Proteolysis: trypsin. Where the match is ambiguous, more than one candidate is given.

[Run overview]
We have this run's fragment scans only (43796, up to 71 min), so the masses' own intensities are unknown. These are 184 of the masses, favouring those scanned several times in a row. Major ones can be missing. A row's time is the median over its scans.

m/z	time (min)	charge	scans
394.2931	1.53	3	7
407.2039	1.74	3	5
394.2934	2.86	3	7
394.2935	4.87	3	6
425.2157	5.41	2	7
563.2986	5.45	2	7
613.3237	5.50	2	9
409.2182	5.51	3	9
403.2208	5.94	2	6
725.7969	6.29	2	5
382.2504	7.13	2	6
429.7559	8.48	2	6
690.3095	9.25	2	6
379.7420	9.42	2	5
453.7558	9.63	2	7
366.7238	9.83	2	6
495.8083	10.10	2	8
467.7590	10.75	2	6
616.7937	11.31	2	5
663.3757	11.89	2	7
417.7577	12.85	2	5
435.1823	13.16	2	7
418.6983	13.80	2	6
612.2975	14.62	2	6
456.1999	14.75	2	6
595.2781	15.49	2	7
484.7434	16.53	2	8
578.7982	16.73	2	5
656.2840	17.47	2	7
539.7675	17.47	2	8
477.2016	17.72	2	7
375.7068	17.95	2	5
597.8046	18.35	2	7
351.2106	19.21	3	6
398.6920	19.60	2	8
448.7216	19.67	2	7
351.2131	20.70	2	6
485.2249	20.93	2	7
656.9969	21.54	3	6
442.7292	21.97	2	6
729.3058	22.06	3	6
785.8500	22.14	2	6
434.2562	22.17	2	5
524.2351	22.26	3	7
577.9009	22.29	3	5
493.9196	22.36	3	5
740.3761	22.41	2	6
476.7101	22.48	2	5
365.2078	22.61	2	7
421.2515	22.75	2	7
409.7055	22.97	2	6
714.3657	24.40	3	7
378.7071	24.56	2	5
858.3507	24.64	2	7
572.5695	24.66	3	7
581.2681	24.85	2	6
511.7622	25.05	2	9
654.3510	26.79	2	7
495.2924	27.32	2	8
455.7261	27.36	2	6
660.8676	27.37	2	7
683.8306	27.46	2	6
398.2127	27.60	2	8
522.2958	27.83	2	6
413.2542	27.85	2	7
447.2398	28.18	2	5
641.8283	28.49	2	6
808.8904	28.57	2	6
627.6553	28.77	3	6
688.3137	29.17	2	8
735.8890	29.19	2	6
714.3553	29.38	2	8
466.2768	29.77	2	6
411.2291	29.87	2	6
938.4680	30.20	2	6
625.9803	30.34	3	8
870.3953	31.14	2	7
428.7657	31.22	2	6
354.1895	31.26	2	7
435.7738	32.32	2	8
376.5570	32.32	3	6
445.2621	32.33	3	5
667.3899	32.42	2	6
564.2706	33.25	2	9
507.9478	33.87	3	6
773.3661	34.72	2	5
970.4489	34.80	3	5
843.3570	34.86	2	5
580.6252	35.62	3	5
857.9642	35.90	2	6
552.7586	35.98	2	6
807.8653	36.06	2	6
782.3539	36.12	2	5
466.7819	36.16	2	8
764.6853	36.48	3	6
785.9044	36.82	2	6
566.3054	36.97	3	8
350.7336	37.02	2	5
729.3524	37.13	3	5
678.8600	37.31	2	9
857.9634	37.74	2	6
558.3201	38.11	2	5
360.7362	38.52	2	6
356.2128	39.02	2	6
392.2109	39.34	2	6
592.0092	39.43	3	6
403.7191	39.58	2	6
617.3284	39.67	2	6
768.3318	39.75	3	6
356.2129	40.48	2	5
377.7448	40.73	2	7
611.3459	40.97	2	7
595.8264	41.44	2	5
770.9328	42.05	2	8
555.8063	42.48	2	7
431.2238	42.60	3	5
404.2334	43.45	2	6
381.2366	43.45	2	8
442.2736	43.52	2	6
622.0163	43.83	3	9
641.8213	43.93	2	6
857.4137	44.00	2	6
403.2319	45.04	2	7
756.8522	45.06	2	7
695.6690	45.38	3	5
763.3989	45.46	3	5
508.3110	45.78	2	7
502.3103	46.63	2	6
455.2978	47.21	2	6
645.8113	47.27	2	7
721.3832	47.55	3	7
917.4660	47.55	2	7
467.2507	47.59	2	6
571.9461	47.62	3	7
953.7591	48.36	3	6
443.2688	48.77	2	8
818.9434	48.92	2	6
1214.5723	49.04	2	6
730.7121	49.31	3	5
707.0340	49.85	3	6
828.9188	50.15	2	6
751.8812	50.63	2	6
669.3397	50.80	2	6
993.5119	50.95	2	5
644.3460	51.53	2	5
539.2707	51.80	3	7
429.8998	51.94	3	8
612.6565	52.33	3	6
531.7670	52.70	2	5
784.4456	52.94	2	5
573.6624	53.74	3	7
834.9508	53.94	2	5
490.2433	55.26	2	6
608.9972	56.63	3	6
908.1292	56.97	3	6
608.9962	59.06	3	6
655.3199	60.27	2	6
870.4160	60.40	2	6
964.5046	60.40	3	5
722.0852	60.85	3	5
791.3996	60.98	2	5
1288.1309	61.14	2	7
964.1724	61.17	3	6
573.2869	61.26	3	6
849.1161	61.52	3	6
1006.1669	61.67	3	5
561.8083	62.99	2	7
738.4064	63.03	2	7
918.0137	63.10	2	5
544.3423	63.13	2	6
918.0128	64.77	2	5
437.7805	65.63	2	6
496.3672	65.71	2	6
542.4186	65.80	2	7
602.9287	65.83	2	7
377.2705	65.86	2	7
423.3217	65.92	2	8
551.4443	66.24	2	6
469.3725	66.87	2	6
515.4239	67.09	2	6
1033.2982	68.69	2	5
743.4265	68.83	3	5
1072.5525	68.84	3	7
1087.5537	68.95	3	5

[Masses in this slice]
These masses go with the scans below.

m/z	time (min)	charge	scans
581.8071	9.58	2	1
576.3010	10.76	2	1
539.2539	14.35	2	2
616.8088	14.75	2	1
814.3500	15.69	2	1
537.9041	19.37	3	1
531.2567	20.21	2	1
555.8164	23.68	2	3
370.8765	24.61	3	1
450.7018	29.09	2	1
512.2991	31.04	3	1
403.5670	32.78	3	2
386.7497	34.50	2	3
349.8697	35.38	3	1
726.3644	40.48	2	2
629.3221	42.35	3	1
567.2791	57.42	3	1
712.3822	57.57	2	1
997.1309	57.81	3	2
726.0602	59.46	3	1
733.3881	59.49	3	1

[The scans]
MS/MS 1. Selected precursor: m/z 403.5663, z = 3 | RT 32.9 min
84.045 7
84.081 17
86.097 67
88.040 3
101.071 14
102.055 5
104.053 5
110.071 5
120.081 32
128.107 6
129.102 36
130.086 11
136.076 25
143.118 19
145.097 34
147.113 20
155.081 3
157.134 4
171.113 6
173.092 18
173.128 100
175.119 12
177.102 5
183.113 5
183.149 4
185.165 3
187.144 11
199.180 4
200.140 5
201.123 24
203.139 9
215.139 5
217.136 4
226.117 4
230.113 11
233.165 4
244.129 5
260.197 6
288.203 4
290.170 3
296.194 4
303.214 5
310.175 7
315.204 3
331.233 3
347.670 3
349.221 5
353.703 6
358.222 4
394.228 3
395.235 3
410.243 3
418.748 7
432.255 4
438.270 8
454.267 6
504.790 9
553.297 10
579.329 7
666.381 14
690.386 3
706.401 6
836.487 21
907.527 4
Peak labels: y1 +K 147.113, y2 +Y 310.175, y3 +K 438.270, y4 +D 553.297, y5 +L 666.381, y7 +GL 836.487, y7++ 418.748, y8 +A 907.527, y8++ 454.267, y9++ +T 504.790, b2 +TV 201.123, y1-H2O 129.102, y1-NH3 130.086, b2-H2O 183.113, a2 173.128, internal-GL-CO 143.118, internal-TA-CO 145.097, internal-TA-H2O 155.081, internal-GL 171.113, internal-TA 173.092, internal-TAG 230.113, internal-DK 244.129, imm K-NH3 84.081, imm L/I 86.097, imm D 88.040, imm Y 136.076
Likeliest peptide: TVTAGLLDKYK - 99%

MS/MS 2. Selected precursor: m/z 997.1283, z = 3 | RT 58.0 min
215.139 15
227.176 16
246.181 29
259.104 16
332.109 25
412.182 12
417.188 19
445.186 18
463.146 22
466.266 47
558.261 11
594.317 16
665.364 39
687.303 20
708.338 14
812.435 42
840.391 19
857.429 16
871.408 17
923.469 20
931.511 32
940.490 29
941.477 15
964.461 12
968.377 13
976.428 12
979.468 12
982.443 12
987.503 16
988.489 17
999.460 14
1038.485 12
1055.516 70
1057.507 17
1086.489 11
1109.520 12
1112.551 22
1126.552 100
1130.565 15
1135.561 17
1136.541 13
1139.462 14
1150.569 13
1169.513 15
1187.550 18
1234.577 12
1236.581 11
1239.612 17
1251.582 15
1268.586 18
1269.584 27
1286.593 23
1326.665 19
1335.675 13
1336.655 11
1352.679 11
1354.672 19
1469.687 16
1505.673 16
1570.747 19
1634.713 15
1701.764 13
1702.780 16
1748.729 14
Peak labels: y2 +VK 246.181, y4 +GY 466.266, y5 +Q 594.317, y6 +A 665.364, y7 +F 812.435, y8 +Q 940.490, y9 +D 1055.516, y10 +A 1126.552, y11 +I 1239.612, y12 +D 1354.672, y13 +D 1469.687, y14 +T 1570.747, y15 +M 1701.764, b3 +NSG 259.104, b4 +W 445.186, b5 +L 558.261, b6 +E 687.303, b8 +GL 857.429, b10 +ND 1086.489, b11 +T 1187.550, b12 +V 1286.593, b16 1748.729, y8-NH3 923.469, y9-NH3 1038.485, y10-NH3 1109.520, y12-H2O 1336.655, b8-NH3 840.391, b11-H2O 1169.513, b12-H2O 1268.586, b12-NH3 1269.584, a4 417.188, internal-TDD 332.109, internal-MTDD 463.146, y15 isotope 1702.780
Likeliest peptide: NSGWLEGLNDTVMTDDIADQFAQGYVK isolated at M+2 - 99%

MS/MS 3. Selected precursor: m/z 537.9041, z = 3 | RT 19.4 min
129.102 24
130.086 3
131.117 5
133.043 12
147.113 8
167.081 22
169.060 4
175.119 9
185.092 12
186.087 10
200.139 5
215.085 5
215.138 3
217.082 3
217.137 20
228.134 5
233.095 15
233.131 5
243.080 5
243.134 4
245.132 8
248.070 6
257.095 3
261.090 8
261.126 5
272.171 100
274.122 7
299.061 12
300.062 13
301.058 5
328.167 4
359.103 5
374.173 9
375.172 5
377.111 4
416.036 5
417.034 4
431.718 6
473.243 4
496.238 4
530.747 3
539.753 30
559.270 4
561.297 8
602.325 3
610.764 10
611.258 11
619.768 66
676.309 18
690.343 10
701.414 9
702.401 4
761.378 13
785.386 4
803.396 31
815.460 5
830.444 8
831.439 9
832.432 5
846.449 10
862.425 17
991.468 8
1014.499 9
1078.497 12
Peak labels: y1 +K 147.113, y4 +ERE 561.297, y5 +E 690.343, y6 +A 761.378, y7 +T 862.425, y7++ 431.718, y8 +E 991.468, y8++ 496.238, y9 +S 1078.497, y9++ 539.753, y10++ +C(+57.02) 619.768, y11++ +I 676.309, b2 +EM 261.090, b3 +I 374.173, y1-H2O 129.102, y1-NH3 130.086, y9-H2O++ 530.747, y10-H2O++ 610.764, y10-NH3++ 611.258, b2-H2O 243.080, a2 233.095, internal-C(+57.02)SE-H2O 359.103, internal-C(+57.02)SE 377.111, imm C(cam) 133.043
Likeliest peptide: EMIC(+57.02)SETAEEREK - 99%

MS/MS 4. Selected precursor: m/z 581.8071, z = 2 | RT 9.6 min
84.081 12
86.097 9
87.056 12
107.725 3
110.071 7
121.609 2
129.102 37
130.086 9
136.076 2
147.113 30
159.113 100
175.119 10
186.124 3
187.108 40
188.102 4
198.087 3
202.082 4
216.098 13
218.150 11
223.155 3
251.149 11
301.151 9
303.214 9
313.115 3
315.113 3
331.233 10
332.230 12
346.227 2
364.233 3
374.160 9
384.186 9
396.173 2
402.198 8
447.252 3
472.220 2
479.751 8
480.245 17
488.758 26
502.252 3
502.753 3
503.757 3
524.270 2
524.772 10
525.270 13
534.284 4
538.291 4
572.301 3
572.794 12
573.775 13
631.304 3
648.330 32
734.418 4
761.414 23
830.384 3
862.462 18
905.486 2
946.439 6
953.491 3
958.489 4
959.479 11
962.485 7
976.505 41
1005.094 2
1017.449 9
Peak labels: y1 +K 147.113, y3 +GK 332.230, y4 +D 447.252, y5 +S 534.284, y6 +N 648.330, y7 +I 761.414, y8 +T 862.462, y9 +N 976.505, y9++ 488.758, y10++ +V 538.291, b2 +SV 187.108, b3 +N 301.151, b4 +T 402.198, y1-H2O 129.102, y1-NH3 130.086, y6-NH3 631.304, y9-H2O 958.489, y9-NH3 959.479, y9-H2O++ 479.751, y9-NH3++ 480.245, b4-H2O 384.186, a2 159.113, internal-GK 186.124, internal-NT-CO 188.102, internal-NT-H2O 198.087, internal-NS 202.082, internal-NT 216.098, imm K-NH3 84.081, imm L/I 86.097, imm N 87.056
Likeliest peptide: SVNTINSDGKK - 99%

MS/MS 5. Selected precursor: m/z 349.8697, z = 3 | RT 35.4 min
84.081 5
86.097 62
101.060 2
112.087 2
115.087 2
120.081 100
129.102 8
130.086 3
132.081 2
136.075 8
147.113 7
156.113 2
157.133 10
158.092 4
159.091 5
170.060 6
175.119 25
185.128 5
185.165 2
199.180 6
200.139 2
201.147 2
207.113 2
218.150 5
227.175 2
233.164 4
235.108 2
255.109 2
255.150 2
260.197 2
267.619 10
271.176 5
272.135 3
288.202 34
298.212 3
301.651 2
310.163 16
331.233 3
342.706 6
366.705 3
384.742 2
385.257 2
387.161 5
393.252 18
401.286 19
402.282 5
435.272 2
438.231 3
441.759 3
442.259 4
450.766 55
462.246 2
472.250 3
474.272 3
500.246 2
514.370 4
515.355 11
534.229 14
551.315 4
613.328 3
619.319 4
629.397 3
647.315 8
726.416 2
Peak labels: y1 +R 175.119, y2 +I 288.202, y3 +L 401.286, y3++ 201.147, y4 +I 514.370, y5 +D 629.397, b5 534.229, b5++ 267.619, b6 +I 647.315, y1-NH3 158.092, y2-NH3 271.176, a6 619.319, imm L/I 86.097, imm R-NH3 112.087
Likeliest peptide: SPHPDILIR - 99%

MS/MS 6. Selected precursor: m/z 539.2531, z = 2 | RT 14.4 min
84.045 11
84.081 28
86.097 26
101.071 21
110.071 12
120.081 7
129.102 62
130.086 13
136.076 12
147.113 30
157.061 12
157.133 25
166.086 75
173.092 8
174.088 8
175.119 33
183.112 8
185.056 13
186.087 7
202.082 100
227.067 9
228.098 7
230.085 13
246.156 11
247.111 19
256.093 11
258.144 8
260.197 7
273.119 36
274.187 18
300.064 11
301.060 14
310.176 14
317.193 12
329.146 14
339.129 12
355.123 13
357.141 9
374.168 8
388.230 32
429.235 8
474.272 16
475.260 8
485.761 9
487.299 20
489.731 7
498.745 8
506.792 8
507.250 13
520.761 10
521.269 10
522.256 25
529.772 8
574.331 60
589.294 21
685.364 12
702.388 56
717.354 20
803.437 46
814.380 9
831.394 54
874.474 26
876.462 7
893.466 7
Peak labels: y1 +R 175.119, y2 +V 274.187, y4 +AE 474.272, y5 +D 589.294, y7 +GA 717.354, y8 +N 831.394, b2 +VM(+15.99) 247.111, b2-CH4SO 183.112, imm E-H2O 84.045
Likeliest peptide: VM(+15.99)NGADAEVR - 99%
Another precursor seems to contribute: SNATQSVAAAR [z=2] - b2 202.082, y2 246.156, b3 273.119, y3 317.193, b4 374.168, y4 388.230, y5 487.299, y6 574.331, y7 702.388, y8 803.437, y9 874.474

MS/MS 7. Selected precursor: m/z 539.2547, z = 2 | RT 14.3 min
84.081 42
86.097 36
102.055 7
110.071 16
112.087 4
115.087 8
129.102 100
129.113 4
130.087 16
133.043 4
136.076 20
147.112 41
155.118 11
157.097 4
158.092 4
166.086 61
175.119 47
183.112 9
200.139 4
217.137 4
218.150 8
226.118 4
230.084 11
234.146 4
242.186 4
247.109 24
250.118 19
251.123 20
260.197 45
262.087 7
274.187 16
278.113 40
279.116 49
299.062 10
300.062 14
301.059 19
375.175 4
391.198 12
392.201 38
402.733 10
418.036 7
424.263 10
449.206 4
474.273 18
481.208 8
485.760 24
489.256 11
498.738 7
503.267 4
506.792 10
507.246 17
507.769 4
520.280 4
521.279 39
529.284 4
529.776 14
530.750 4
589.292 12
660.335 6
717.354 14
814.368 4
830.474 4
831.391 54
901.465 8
The same precursor as scan 6 and at about the same time. The peaks in common include scan 6's b2, y1, y2, y4, y5, y7 and y8.
Peak labels: y1 +R 175.119, y2 +V 274.187, y4 +AE 474.273, y5 +D 589.292, y6 +A 660.335, y7 +G 717.354, y8 +N 831.391, b2 +VM(+15.99) 247.109, y1-NH3 158.092, y8-NH3 814.368, y9-NH3++ 481.208, b2-CH4SO 183.112, precursor-NH3++ 530.750, imm E 102.055, imm R-NH3 112.087, imm R 129.113
Likeliest peptide: VM(+15.99)NGADAEVR - 99%

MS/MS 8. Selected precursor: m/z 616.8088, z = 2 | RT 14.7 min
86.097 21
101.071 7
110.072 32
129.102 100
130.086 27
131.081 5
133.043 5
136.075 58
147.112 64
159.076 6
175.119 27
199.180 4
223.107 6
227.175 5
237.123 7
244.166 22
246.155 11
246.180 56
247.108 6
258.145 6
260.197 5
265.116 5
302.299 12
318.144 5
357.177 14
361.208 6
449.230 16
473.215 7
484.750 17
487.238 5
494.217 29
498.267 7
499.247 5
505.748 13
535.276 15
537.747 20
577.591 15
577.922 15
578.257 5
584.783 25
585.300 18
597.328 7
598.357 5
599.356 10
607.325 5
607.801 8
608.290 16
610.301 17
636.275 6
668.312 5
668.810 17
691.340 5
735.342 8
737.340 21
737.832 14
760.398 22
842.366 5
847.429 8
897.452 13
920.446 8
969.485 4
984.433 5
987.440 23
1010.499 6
Peak labels: y1 +K 147.112, y2 +V 246.180, y3 +D 361.208, y4 +H 498.267, y5 +V 597.328, y6 +Y 760.398, y7 +H 897.452, y7++ 449.230, y8++ +A 484.750, y9++ +T 535.276, b2 +YT 265.116, b4 +AH 473.215, b5 +Y 636.275, b6 +V 735.342, b8 +HD 987.440, b8++ 494.217, y1-H2O 129.102, y1-NH3 130.086, b2-H2O 247.108, b3-H2O 318.144, a2 237.123, precursor-H2O++ 607.801, precursor-NH3++ 608.290, imm H 110.072, imm Y 136.075
Likeliest peptide: YTAHYVHDVK - 99%

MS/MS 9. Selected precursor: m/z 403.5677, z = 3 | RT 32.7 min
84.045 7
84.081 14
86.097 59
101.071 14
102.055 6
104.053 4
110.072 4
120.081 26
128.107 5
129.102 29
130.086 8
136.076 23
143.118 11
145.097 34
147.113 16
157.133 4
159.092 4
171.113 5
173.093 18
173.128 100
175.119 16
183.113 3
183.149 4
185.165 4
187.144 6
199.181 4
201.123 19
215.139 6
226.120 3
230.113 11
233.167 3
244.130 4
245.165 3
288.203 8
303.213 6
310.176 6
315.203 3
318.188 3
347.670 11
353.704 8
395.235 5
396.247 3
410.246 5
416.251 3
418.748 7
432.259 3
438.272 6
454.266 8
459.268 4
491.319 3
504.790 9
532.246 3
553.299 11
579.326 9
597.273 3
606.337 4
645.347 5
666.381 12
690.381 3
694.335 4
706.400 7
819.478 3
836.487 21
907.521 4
Same precursor as scan 1 and at about the same time. The peaks in common include scan 1's y3, y4, y5, y7, y7++, y8, y8++ and y9++.
Peak labels: y1 +K 147.113, y2 +Y 310.176, y3 +K 438.272, y4 +D 553.299, y5 +L 666.381, y7 +GL 836.487, y7++ 418.748, y8 +A 907.521, y8++ 454.266, y9++ +T 504.790, b2 +TV 201.123, y1-H2O 129.102, y1-NH3 130.086, b2-H2O 183.113, a2 173.128, internal-GL-CO 143.118, internal-TA-CO 145.097, internal-GL 171.113, internal-TA 173.093, internal-TAG 230.113, internal-DK 244.130, imm K-NH3 84.081, imm L/I 86.097, imm Y 136.076
Likeliest peptide: TVTAGLLDKYK - 99%

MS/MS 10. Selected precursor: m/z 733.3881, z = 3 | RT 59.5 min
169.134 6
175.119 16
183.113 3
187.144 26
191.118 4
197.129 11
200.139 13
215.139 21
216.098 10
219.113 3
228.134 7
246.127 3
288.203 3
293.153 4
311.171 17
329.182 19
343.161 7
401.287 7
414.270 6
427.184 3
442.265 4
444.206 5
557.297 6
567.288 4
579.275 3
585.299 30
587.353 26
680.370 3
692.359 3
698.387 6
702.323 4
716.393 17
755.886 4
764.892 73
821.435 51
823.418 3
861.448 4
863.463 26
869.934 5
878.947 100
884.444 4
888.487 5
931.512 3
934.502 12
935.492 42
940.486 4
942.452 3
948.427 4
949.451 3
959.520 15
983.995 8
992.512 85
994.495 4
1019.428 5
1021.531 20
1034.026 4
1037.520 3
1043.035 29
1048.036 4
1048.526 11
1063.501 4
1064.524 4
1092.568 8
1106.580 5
Peak labels: y1 +R 175.119, y2 +I 288.203, y3 +I 401.287, y5 +GE 587.353, y6 +E 716.393, y7 +F 863.463, y8 +A 934.502, y9 +S 1021.531, y10 +A 1092.568, y16++ 878.947, y17++ +I 935.492, y18++ +N 992.512, y19++ +T 1043.035, b2 +IT 215.139, b3 +N 329.182, b4 +I 442.265, b5 +D(+21.98) 579.275, b6 +I 692.359, b8 +PV 888.487, b9 +A 959.520, b10 +F 1106.580, y6-H2O 698.387, y16-H2O++ 869.934, y18-NH3++ 983.995, y19-H2O++ 1034.026, b2-H2O 197.129, b3-H2O 311.171, a2 187.144, a4 414.270, internal-AF-CO 191.118, internal-NI-CO 200.139, internal-TN 216.098, internal-AF 219.113, internal-NI 228.134
Likeliest peptide: ITNIDIPVAFASAFEGEIIR with a sodium ion in place of a proton (+21.982 Da) (unlocalised) - 90%

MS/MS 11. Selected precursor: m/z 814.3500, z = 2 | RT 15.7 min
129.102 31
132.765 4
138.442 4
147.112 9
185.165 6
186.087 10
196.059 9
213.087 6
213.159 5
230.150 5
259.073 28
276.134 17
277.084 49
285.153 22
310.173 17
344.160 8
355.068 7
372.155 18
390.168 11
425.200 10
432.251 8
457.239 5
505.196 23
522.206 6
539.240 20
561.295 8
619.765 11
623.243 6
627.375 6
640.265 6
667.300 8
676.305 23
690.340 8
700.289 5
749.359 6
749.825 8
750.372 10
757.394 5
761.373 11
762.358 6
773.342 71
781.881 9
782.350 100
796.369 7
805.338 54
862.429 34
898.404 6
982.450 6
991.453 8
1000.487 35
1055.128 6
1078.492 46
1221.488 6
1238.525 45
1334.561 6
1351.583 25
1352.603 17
Relative to scan 3, the neutral mass is about 15.99 Da heavier. Shared peaks include that scan's y4, y5, y6, y7, y8, y9, y10++ and y11++. Shifted by that mass: that scan's b2 to 277.084, b3 to 390.168.
Peak labels: y1 +K 147.112, y3 +RE 432.251, y4 +E 561.295, y5 +E 690.340, y6 +A 761.373, y7 +T 862.429, y8 +E 991.453, y9 +S 1078.492, y10 +C(+57.02) 1238.525, y10++ 619.765, y11++ +I 676.305, y12++ +M(+15.99) 749.825, b2 +EM(+15.99) 277.084, b3 +I 390.168, y1-H2O 129.102, y10-NH3 1221.488, y11-NH3 1334.561, y11-H2O++ 667.300, b2-CH4SO 213.087, b2-H2O 259.073, b3-H2O 372.155, precursor-CH4SO++ 782.350, precursor-H2O++ 805.338
Likeliest peptide: EM(+15.99)IC(+57.02)SETAEEREK - 99%

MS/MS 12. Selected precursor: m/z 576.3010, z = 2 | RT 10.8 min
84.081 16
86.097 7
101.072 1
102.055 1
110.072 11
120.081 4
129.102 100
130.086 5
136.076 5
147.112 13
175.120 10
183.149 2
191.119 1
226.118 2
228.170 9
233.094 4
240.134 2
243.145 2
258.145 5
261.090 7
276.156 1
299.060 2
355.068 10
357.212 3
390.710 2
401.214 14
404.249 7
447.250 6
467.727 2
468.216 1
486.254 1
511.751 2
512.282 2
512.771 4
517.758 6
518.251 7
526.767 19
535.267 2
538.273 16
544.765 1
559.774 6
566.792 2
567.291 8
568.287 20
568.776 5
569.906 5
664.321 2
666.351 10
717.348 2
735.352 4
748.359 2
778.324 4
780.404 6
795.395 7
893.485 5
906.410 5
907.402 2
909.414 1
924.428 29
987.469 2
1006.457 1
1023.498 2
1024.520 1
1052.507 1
Peak labels: y1 +K 147.112, y2 +E 276.156, y3 +K 404.249, y5 +FD 666.351, y6 +E 795.395, y7 +E 924.428, y8++ +K 526.767, b2 +VK 228.170, b3 +E 357.212, b4 +E 486.254, b6 +FD 748.359, y1-H2O 129.102, y1-NH3 130.086, y2-H2O 258.145, y7-H2O 906.410, y7-NH3 907.402, y8-H2O++ 517.758, y8-NH3++ 518.251, b8-H2O 987.469, precursor-H2O++ 567.291, imm K-NH3 84.081, imm E 102.055, imm F 120.081
Likeliest peptide: VKEEFDKEK - 99%

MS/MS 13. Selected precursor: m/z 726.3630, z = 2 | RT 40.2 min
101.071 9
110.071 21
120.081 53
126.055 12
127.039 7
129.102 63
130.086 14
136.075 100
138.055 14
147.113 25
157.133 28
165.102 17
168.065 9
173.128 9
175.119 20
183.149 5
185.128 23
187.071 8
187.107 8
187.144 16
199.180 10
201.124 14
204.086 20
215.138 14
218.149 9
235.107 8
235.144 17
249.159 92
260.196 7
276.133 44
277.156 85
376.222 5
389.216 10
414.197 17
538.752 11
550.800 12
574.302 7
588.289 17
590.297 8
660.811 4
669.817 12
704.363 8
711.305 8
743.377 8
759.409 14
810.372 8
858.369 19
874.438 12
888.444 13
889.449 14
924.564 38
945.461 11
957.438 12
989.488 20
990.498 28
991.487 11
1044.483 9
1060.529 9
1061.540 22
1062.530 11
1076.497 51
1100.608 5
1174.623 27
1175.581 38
Peak labels: y5 574.302, y7 +GK 759.409, y8 +D 874.438, y10 +SD 1076.497, y10++ 538.752, y11 +V 1175.581, y11++ 588.289, y12++ +Y 669.817, b2 +IY 277.156, b3 +V 376.222, b12++ 660.811, y2-H2O 201.124, a2 249.159, internal-VS 187.107, internal-FS 235.107, imm H 110.071, imm F 120.081, imm Y 136.075
Likeliest peptide: IYVSDDGKAHFSI - 99%

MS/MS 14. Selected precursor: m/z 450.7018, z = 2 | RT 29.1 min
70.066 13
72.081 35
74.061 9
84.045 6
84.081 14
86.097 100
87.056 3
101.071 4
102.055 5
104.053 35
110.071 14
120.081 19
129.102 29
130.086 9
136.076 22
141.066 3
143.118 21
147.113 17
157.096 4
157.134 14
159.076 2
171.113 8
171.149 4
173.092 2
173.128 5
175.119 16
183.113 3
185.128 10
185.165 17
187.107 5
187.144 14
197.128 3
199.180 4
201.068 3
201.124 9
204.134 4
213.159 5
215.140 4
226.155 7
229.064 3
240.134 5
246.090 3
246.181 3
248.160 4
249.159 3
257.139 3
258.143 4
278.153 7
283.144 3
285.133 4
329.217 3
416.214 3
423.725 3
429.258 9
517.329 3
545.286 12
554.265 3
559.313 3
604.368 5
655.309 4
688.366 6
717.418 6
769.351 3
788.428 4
Peak labels: y1 +K 147.113, y2 +M 278.153, y4 +FE 554.265, y5 +T 655.309, y6 +N 769.351, b2 +MN 246.090, y1-H2O 129.102, y1-NH3 130.086, b2-NH3 229.064, imm T 74.061, imm E-H2O 84.045, imm K-NH3 84.081, imm N 87.056, imm E 102.055, imm M 104.053, imm F 120.081
Likeliest peptide: MNTFEMK - 98%

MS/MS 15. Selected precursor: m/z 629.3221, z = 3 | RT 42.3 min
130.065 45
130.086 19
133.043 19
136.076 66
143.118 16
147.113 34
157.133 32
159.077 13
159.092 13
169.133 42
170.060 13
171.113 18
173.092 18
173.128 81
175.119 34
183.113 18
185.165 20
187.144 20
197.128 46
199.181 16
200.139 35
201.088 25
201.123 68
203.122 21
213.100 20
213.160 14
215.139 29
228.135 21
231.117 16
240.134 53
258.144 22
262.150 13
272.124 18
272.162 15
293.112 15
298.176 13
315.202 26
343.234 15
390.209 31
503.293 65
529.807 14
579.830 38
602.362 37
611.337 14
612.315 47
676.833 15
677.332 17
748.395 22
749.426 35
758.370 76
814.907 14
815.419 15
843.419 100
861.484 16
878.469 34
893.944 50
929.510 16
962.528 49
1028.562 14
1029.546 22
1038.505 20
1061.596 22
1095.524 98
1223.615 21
Peak labels: y1 +R 175.119, y2 +S 262.150, y3 +Q 390.209, y4 +L 503.293, y5 +V 602.362, y6 +F 749.426, y7 +E 878.469, y8 +C(+57.02) 1038.505, y9 +G 1095.524, y10 +K 1223.615, y10++ 612.315, y11++ +E 676.833, y12++ +Y 758.370, y13++ +L 814.907, y14++ +G 843.419, y15++ +T 893.944, b2 +VT 201.123, b3 +G 258.144, b2-H2O 183.113, b3-H2O 240.134, a2 173.128, internal-GL-CO 143.118, internal-TG 159.077, internal-GL 171.113, internal-VL-CO 185.165, internal-VL 213.160, internal-TGL 272.162, internal-YE 293.112, imm C(cam) 133.043, imm Y 136.076, y11++ isotope 677.332
Likeliest peptide: VTGLYEKGC(+57.02)EFVLQSR - 99%

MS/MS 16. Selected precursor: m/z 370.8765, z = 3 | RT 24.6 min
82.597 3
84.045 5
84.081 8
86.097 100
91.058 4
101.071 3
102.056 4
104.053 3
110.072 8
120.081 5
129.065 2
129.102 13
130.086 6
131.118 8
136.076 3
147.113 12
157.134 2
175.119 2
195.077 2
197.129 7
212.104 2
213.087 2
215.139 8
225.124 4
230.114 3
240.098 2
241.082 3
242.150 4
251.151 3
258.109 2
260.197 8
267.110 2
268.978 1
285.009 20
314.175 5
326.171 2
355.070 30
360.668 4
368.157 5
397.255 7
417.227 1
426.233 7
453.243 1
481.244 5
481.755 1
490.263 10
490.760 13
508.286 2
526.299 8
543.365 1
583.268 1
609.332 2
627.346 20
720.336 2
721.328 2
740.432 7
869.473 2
Peak labels: y1 +K 147.113, y2 +L 260.197, y3 +H 397.255, y4 +E 526.299, y5 +T 627.346, y5++ 314.175, y6 +L 740.432, y7 +E 869.473, b2 +IQ 242.150, y1-H2O 129.102, y1-NH3 130.086, y4-H2O 508.286, y5-H2O 609.332, y7-H2O++ 426.233, y8-H2O++ 490.263, y8-NH3++ 490.760, b2-NH3 225.124, internal-LT-H2O 197.129, internal-LT 215.139, internal-QE-CO 230.114, internal-QE-H2O 240.098, internal-HL 251.151, internal-QE 258.109, internal-EH 267.110, internal-TEH 368.157, internal-LTEH 481.244, imm E-H2O 84.045, imm K-NH3 84.081, imm L/I 86.097, imm Q 101.071, imm E 102.056, imm H 110.072
Likeliest peptide: IQELTEHLK - 99%

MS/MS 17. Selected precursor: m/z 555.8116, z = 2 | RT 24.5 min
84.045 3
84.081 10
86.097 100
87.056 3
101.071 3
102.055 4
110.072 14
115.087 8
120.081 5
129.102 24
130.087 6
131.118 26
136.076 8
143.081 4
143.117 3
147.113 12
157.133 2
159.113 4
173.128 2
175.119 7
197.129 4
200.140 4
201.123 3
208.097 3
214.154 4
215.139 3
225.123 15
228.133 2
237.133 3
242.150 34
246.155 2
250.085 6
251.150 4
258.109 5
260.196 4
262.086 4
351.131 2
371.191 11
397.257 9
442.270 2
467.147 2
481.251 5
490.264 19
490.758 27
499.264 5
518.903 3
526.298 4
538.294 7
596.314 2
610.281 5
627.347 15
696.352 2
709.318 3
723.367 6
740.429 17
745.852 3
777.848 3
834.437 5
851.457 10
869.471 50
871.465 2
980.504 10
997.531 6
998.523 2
The same neutral mass as scan 16, in a different charge state and at about the same time. Shared peaks include that scan's b2, y1, y2, y3, y4, y5, y6 and y7.
Peak labels: y1 +K 147.113, y2 +L 260.196, y3 +H 397.257, y4 +E 526.298, y5 +T 627.347, y6 +L 740.429, y7 +E 869.471, y8 +Q 997.531, y8++ 499.264, b2 +IQ 242.150, b3 +E 371.191, y1-H2O 129.102, y1-NH3 130.087, y7-H2O 851.457, y8-NH3 980.504, y8-H2O++ 490.264, y8-NH3++ 490.758, b2-NH3 225.123, b6-H2O 696.352, a2 214.154, internal-LT-H2O 197.129, internal-LT 215.139, internal-HL 251.150, internal-QE 258.109, imm E-H2O 84.045, imm K-NH3 84.081, imm L/I 86.097, imm Q 101.071, imm E 102.055, imm H 110.072
Likeliest peptide: IQELTEHLK - 99%

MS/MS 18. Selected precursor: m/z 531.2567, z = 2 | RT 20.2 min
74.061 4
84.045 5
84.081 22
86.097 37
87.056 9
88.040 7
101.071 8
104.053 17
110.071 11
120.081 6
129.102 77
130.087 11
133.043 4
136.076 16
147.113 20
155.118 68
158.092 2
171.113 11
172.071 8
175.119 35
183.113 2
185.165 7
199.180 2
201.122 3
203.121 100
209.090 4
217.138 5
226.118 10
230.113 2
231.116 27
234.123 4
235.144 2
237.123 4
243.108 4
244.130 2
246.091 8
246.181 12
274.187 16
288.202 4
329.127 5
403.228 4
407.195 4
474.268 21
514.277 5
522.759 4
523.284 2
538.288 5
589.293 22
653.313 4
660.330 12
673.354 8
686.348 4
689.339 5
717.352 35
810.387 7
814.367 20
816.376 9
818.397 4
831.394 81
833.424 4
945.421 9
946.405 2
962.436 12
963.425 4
Relative to scan 6, the neutral mass is about 15.99 Da lighter. The peaks in common include scan 6's y1, y2, y4, y5, y7 and y8. Shifted by that mass: scan 6's b2 to 231.116.
Peak labels: y1 +R 175.119, y2 +V 274.187, y3 +E 403.228, y4 +A 474.268, y5 +D 589.293, y6 +A 660.330, y7 +G 717.352, y8 +N 831.394, y9 +M 962.436, b2 +VM 231.116, y1-NH3 158.092, y8-NH3 814.367, y8-H2O++ 407.195, a2 203.121, internal-NG 172.071, internal-NGA 243.108, internal-MN 246.091, imm E-H2O 84.045, imm N 87.056, imm D 88.040, imm M 104.053
Likeliest peptide: VMNGADAEVR - 99%

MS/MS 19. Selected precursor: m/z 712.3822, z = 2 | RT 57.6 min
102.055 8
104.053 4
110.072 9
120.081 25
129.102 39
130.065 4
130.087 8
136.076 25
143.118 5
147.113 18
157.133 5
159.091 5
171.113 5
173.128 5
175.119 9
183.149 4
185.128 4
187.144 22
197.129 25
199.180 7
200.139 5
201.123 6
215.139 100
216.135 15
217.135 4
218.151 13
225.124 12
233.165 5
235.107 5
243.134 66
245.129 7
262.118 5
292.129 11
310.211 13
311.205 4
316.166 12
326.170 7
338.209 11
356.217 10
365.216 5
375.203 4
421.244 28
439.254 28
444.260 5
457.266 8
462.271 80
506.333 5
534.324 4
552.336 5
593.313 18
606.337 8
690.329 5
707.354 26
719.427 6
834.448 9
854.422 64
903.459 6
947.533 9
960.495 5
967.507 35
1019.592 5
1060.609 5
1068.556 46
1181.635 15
Peak labels: y1 +K 147.113, y2 +A 218.151, y3 +F 365.216, y4 +P 462.271, y5 +M 593.313, y6 +N 707.354, y7 +F 854.422, y8 +L 967.507, y9 +T 1068.556, y10 +L 1181.635, b2 +EL 243.134, b3 +L 356.217, b4 +T 457.266, y1-H2O 129.102, y1-NH3 130.087, y2-H2O 200.139, y2-NH3 201.123, y4-H2O 444.260, y6-NH3 690.329, b2-H2O 225.124, b3-H2O 338.209, b4-H2O 439.254, b5-H2O 552.336, a1 102.055, a2 215.139, internal-PF-CO 217.135, internal-PF 245.129, internal-FN 262.118, internal-PFA 316.166, internal-LFN 375.203, imm M 104.053, imm F 120.081
Likeliest peptide: ELLTLFNMPFAK - 90%

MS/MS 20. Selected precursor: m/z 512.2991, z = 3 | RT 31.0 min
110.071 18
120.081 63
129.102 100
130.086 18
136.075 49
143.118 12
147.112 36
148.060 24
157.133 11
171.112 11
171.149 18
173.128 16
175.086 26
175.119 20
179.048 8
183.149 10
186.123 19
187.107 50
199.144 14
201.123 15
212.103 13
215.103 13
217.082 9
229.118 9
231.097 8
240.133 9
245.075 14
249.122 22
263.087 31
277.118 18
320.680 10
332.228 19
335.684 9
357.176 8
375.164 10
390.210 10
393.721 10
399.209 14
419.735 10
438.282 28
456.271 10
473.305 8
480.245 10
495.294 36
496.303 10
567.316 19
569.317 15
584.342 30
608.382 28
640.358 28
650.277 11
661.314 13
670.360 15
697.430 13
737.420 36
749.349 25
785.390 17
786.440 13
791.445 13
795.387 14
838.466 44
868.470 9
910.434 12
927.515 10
Peak labels: y1 +K 147.112, y3 +GK 332.228, y4 +Y 495.294, y5 +L 608.382, y6 +E 737.420, y7 +T 838.466, y7++ 419.735, b5 584.342, b6 +L 697.430, b8 +TE 927.515, y1-H2O 129.102, y1-NH3 130.086, b5-NH3 567.316, internal-VEQ 357.176, imm Y 136.075
Likeliest peptide: KVVEQLTELYGKK - 99%

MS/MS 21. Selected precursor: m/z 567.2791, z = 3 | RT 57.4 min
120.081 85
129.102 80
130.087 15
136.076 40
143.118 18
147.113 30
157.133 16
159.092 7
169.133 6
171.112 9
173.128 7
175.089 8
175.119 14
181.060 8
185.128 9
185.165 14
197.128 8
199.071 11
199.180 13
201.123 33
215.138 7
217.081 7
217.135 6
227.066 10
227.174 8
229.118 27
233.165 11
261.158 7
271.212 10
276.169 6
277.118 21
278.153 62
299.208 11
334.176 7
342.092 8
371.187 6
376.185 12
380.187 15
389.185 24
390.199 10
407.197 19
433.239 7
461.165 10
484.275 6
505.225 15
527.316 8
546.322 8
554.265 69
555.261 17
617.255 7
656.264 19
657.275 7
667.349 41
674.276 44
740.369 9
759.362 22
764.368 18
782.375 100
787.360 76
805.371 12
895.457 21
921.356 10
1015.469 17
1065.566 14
Peak labels: y1 +K 147.113, y2 +M 278.153, y3 +E 407.197, y4 +F 554.265, y5 +L 667.349, y5++ 334.176, y6 +D 782.375, y7 +I 895.457, y9 +GI 1065.566, b7 805.371, y1-H2O 129.102, y1-NH3 130.087, y3-H2O 389.185, y6-H2O 764.368, b2-H2O 227.066, b3-H2O 342.092, b5-H2O 617.255, b6-H2O 674.276, b7-H2O 787.360, b9-H2O 1015.469, a2 217.081, internal-GI-CO 143.118, internal-GI 171.112, internal-II-CO 199.180, internal-ID-CO 201.123, internal-II 227.174, internal-ID 229.118, internal-LF-CO 233.165, internal-LF 261.158, internal-FK 276.169, internal-FE 277.118, internal-KGI 299.208, internal-DLF 376.185, internal-LFE 390.199, imm F 120.081
Likeliest peptide: EDDFKGIIDLFEMK - 99%

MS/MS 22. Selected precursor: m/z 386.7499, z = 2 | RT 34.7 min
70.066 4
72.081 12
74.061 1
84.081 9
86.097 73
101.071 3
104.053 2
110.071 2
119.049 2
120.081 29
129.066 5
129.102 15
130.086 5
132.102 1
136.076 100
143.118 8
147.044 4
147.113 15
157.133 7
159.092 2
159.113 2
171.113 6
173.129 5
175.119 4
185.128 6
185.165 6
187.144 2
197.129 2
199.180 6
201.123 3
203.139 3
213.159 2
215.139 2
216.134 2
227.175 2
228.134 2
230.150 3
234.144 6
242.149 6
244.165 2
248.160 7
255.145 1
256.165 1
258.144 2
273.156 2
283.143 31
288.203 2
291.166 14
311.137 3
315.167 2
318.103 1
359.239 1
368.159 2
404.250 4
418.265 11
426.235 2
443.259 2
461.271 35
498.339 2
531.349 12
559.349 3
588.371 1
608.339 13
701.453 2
Peak labels: y1 +K 147.113, y2 +T 248.160, y4 +GL 418.265, y5 +I 531.349, y7 +GI 701.453, b2 +AG 129.066, b3 +I 242.149, y1-H2O 129.102, y1-NH3 130.086, y2-H2O 230.150, y4-NH3++ 201.123, a2 101.071, imm T 74.061, imm K-NH3 84.081, imm L/I 86.097
Likeliest peptide: AGIIGLTK - 85%

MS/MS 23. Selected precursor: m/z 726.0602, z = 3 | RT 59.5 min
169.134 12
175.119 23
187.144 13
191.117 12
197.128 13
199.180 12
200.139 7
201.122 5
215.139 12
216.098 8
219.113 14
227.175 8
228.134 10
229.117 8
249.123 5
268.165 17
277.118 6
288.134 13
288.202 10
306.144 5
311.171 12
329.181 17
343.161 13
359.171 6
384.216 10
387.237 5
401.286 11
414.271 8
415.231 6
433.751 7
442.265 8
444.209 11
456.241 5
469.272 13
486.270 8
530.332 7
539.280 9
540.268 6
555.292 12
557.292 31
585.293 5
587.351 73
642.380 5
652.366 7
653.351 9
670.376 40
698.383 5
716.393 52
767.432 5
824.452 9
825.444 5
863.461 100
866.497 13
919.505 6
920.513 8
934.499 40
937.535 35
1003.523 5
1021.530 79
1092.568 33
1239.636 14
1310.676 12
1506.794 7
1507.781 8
Against scan 10, the neutral mass is about 21.98 Da lighter. Recurring here: that scan's y2, y3, y5, y6, y7, y8, y9 and y10. Shifted by that mass: that scan's b5 to 557.292, b6 to 670.376, b8 to 866.497, b9 to 937.535.
Peak labels: y1 +R 175.119, y2 +I 288.202, y3 +I 401.286, y4 +E 530.332, y5 +G 587.351, y6 +E 716.393, y7 +F 863.461, y8 +A 934.499, y9 +S 1021.530, y10 +A 1092.568, y11 +F 1239.636, y12 +A 1310.676, y14 +PV 1506.794, b2 +IT 215.139, b3 +N 329.181, b4 +I 442.265, b5 +D 557.292, b6 +I 670.376, b7 +P 767.432, b8 +V 866.497, b9 +A 937.535, y6-H2O 698.383, y9-H2O 1003.523, b2-H2O 197.128, b3-H2O 311.171, b5-H2O 539.280, b5-NH3 540.268, b6-H2O 652.366, b6-NH3 653.351, b9-NH3 920.513, a2 187.144, a4 414.271, a6 642.380, internal-AF-CO 191.117, internal-II-CO 199.180, internal-NI-CO 200.139, internal-ID-CO 201.122, internal-TN 216.098, internal-AF 219.113, internal-II 227.175, internal-NI 228.134, internal-ID 229.117, internal-FE-CO 249.123, internal-PVA 268.165, internal-FE 277.118, internal-FAS-H2O 288.134, internal-FAS 306.144, internal-NID 343.161, internal-PVAF 415.231, internal-TNID 444.209, internal-PVAFA 486.270
Likeliest peptide: ITNIDIPVAFASAFEGEIIR - 99%

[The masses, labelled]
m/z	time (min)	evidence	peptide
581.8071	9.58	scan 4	SVNTINSDGKK
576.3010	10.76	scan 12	VKEEFDKEK
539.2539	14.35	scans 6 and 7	VM(+15.99)NGADAEVR
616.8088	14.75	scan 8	YTAHYVHDVK
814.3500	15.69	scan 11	EM(+15.99)IC(+57.02)SETAEEREK
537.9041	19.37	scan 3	EMIC(+57.02)SETAEEREK
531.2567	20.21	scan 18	VMNGADAEVR
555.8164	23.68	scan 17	IQELTEHLK
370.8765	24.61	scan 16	IQELTEHLK
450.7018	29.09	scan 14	MNTFEMK
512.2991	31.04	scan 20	KVVEQLTELYGKK
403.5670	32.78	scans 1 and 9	TVTAGLLDKYK
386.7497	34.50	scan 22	AGIIGLTK
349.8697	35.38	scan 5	SPHPDILIR
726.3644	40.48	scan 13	IYVSDDGKAHFSI
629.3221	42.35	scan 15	VTGLYEKGC(+57.02)EFVLQSR
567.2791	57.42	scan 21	EDDFKGIIDLFEMK
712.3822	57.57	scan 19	ELLTLFNMPFAK
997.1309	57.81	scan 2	NSGWLEGLNDTVMTDDIADQFAQGYVK isolated at M+2
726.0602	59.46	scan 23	ITNIDIPVAFASAFEGEIIR
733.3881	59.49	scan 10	ITNIDIPVAFASAFEGEIIR with a sodium ion in place of a proton (+21.982 Da); the site is not settled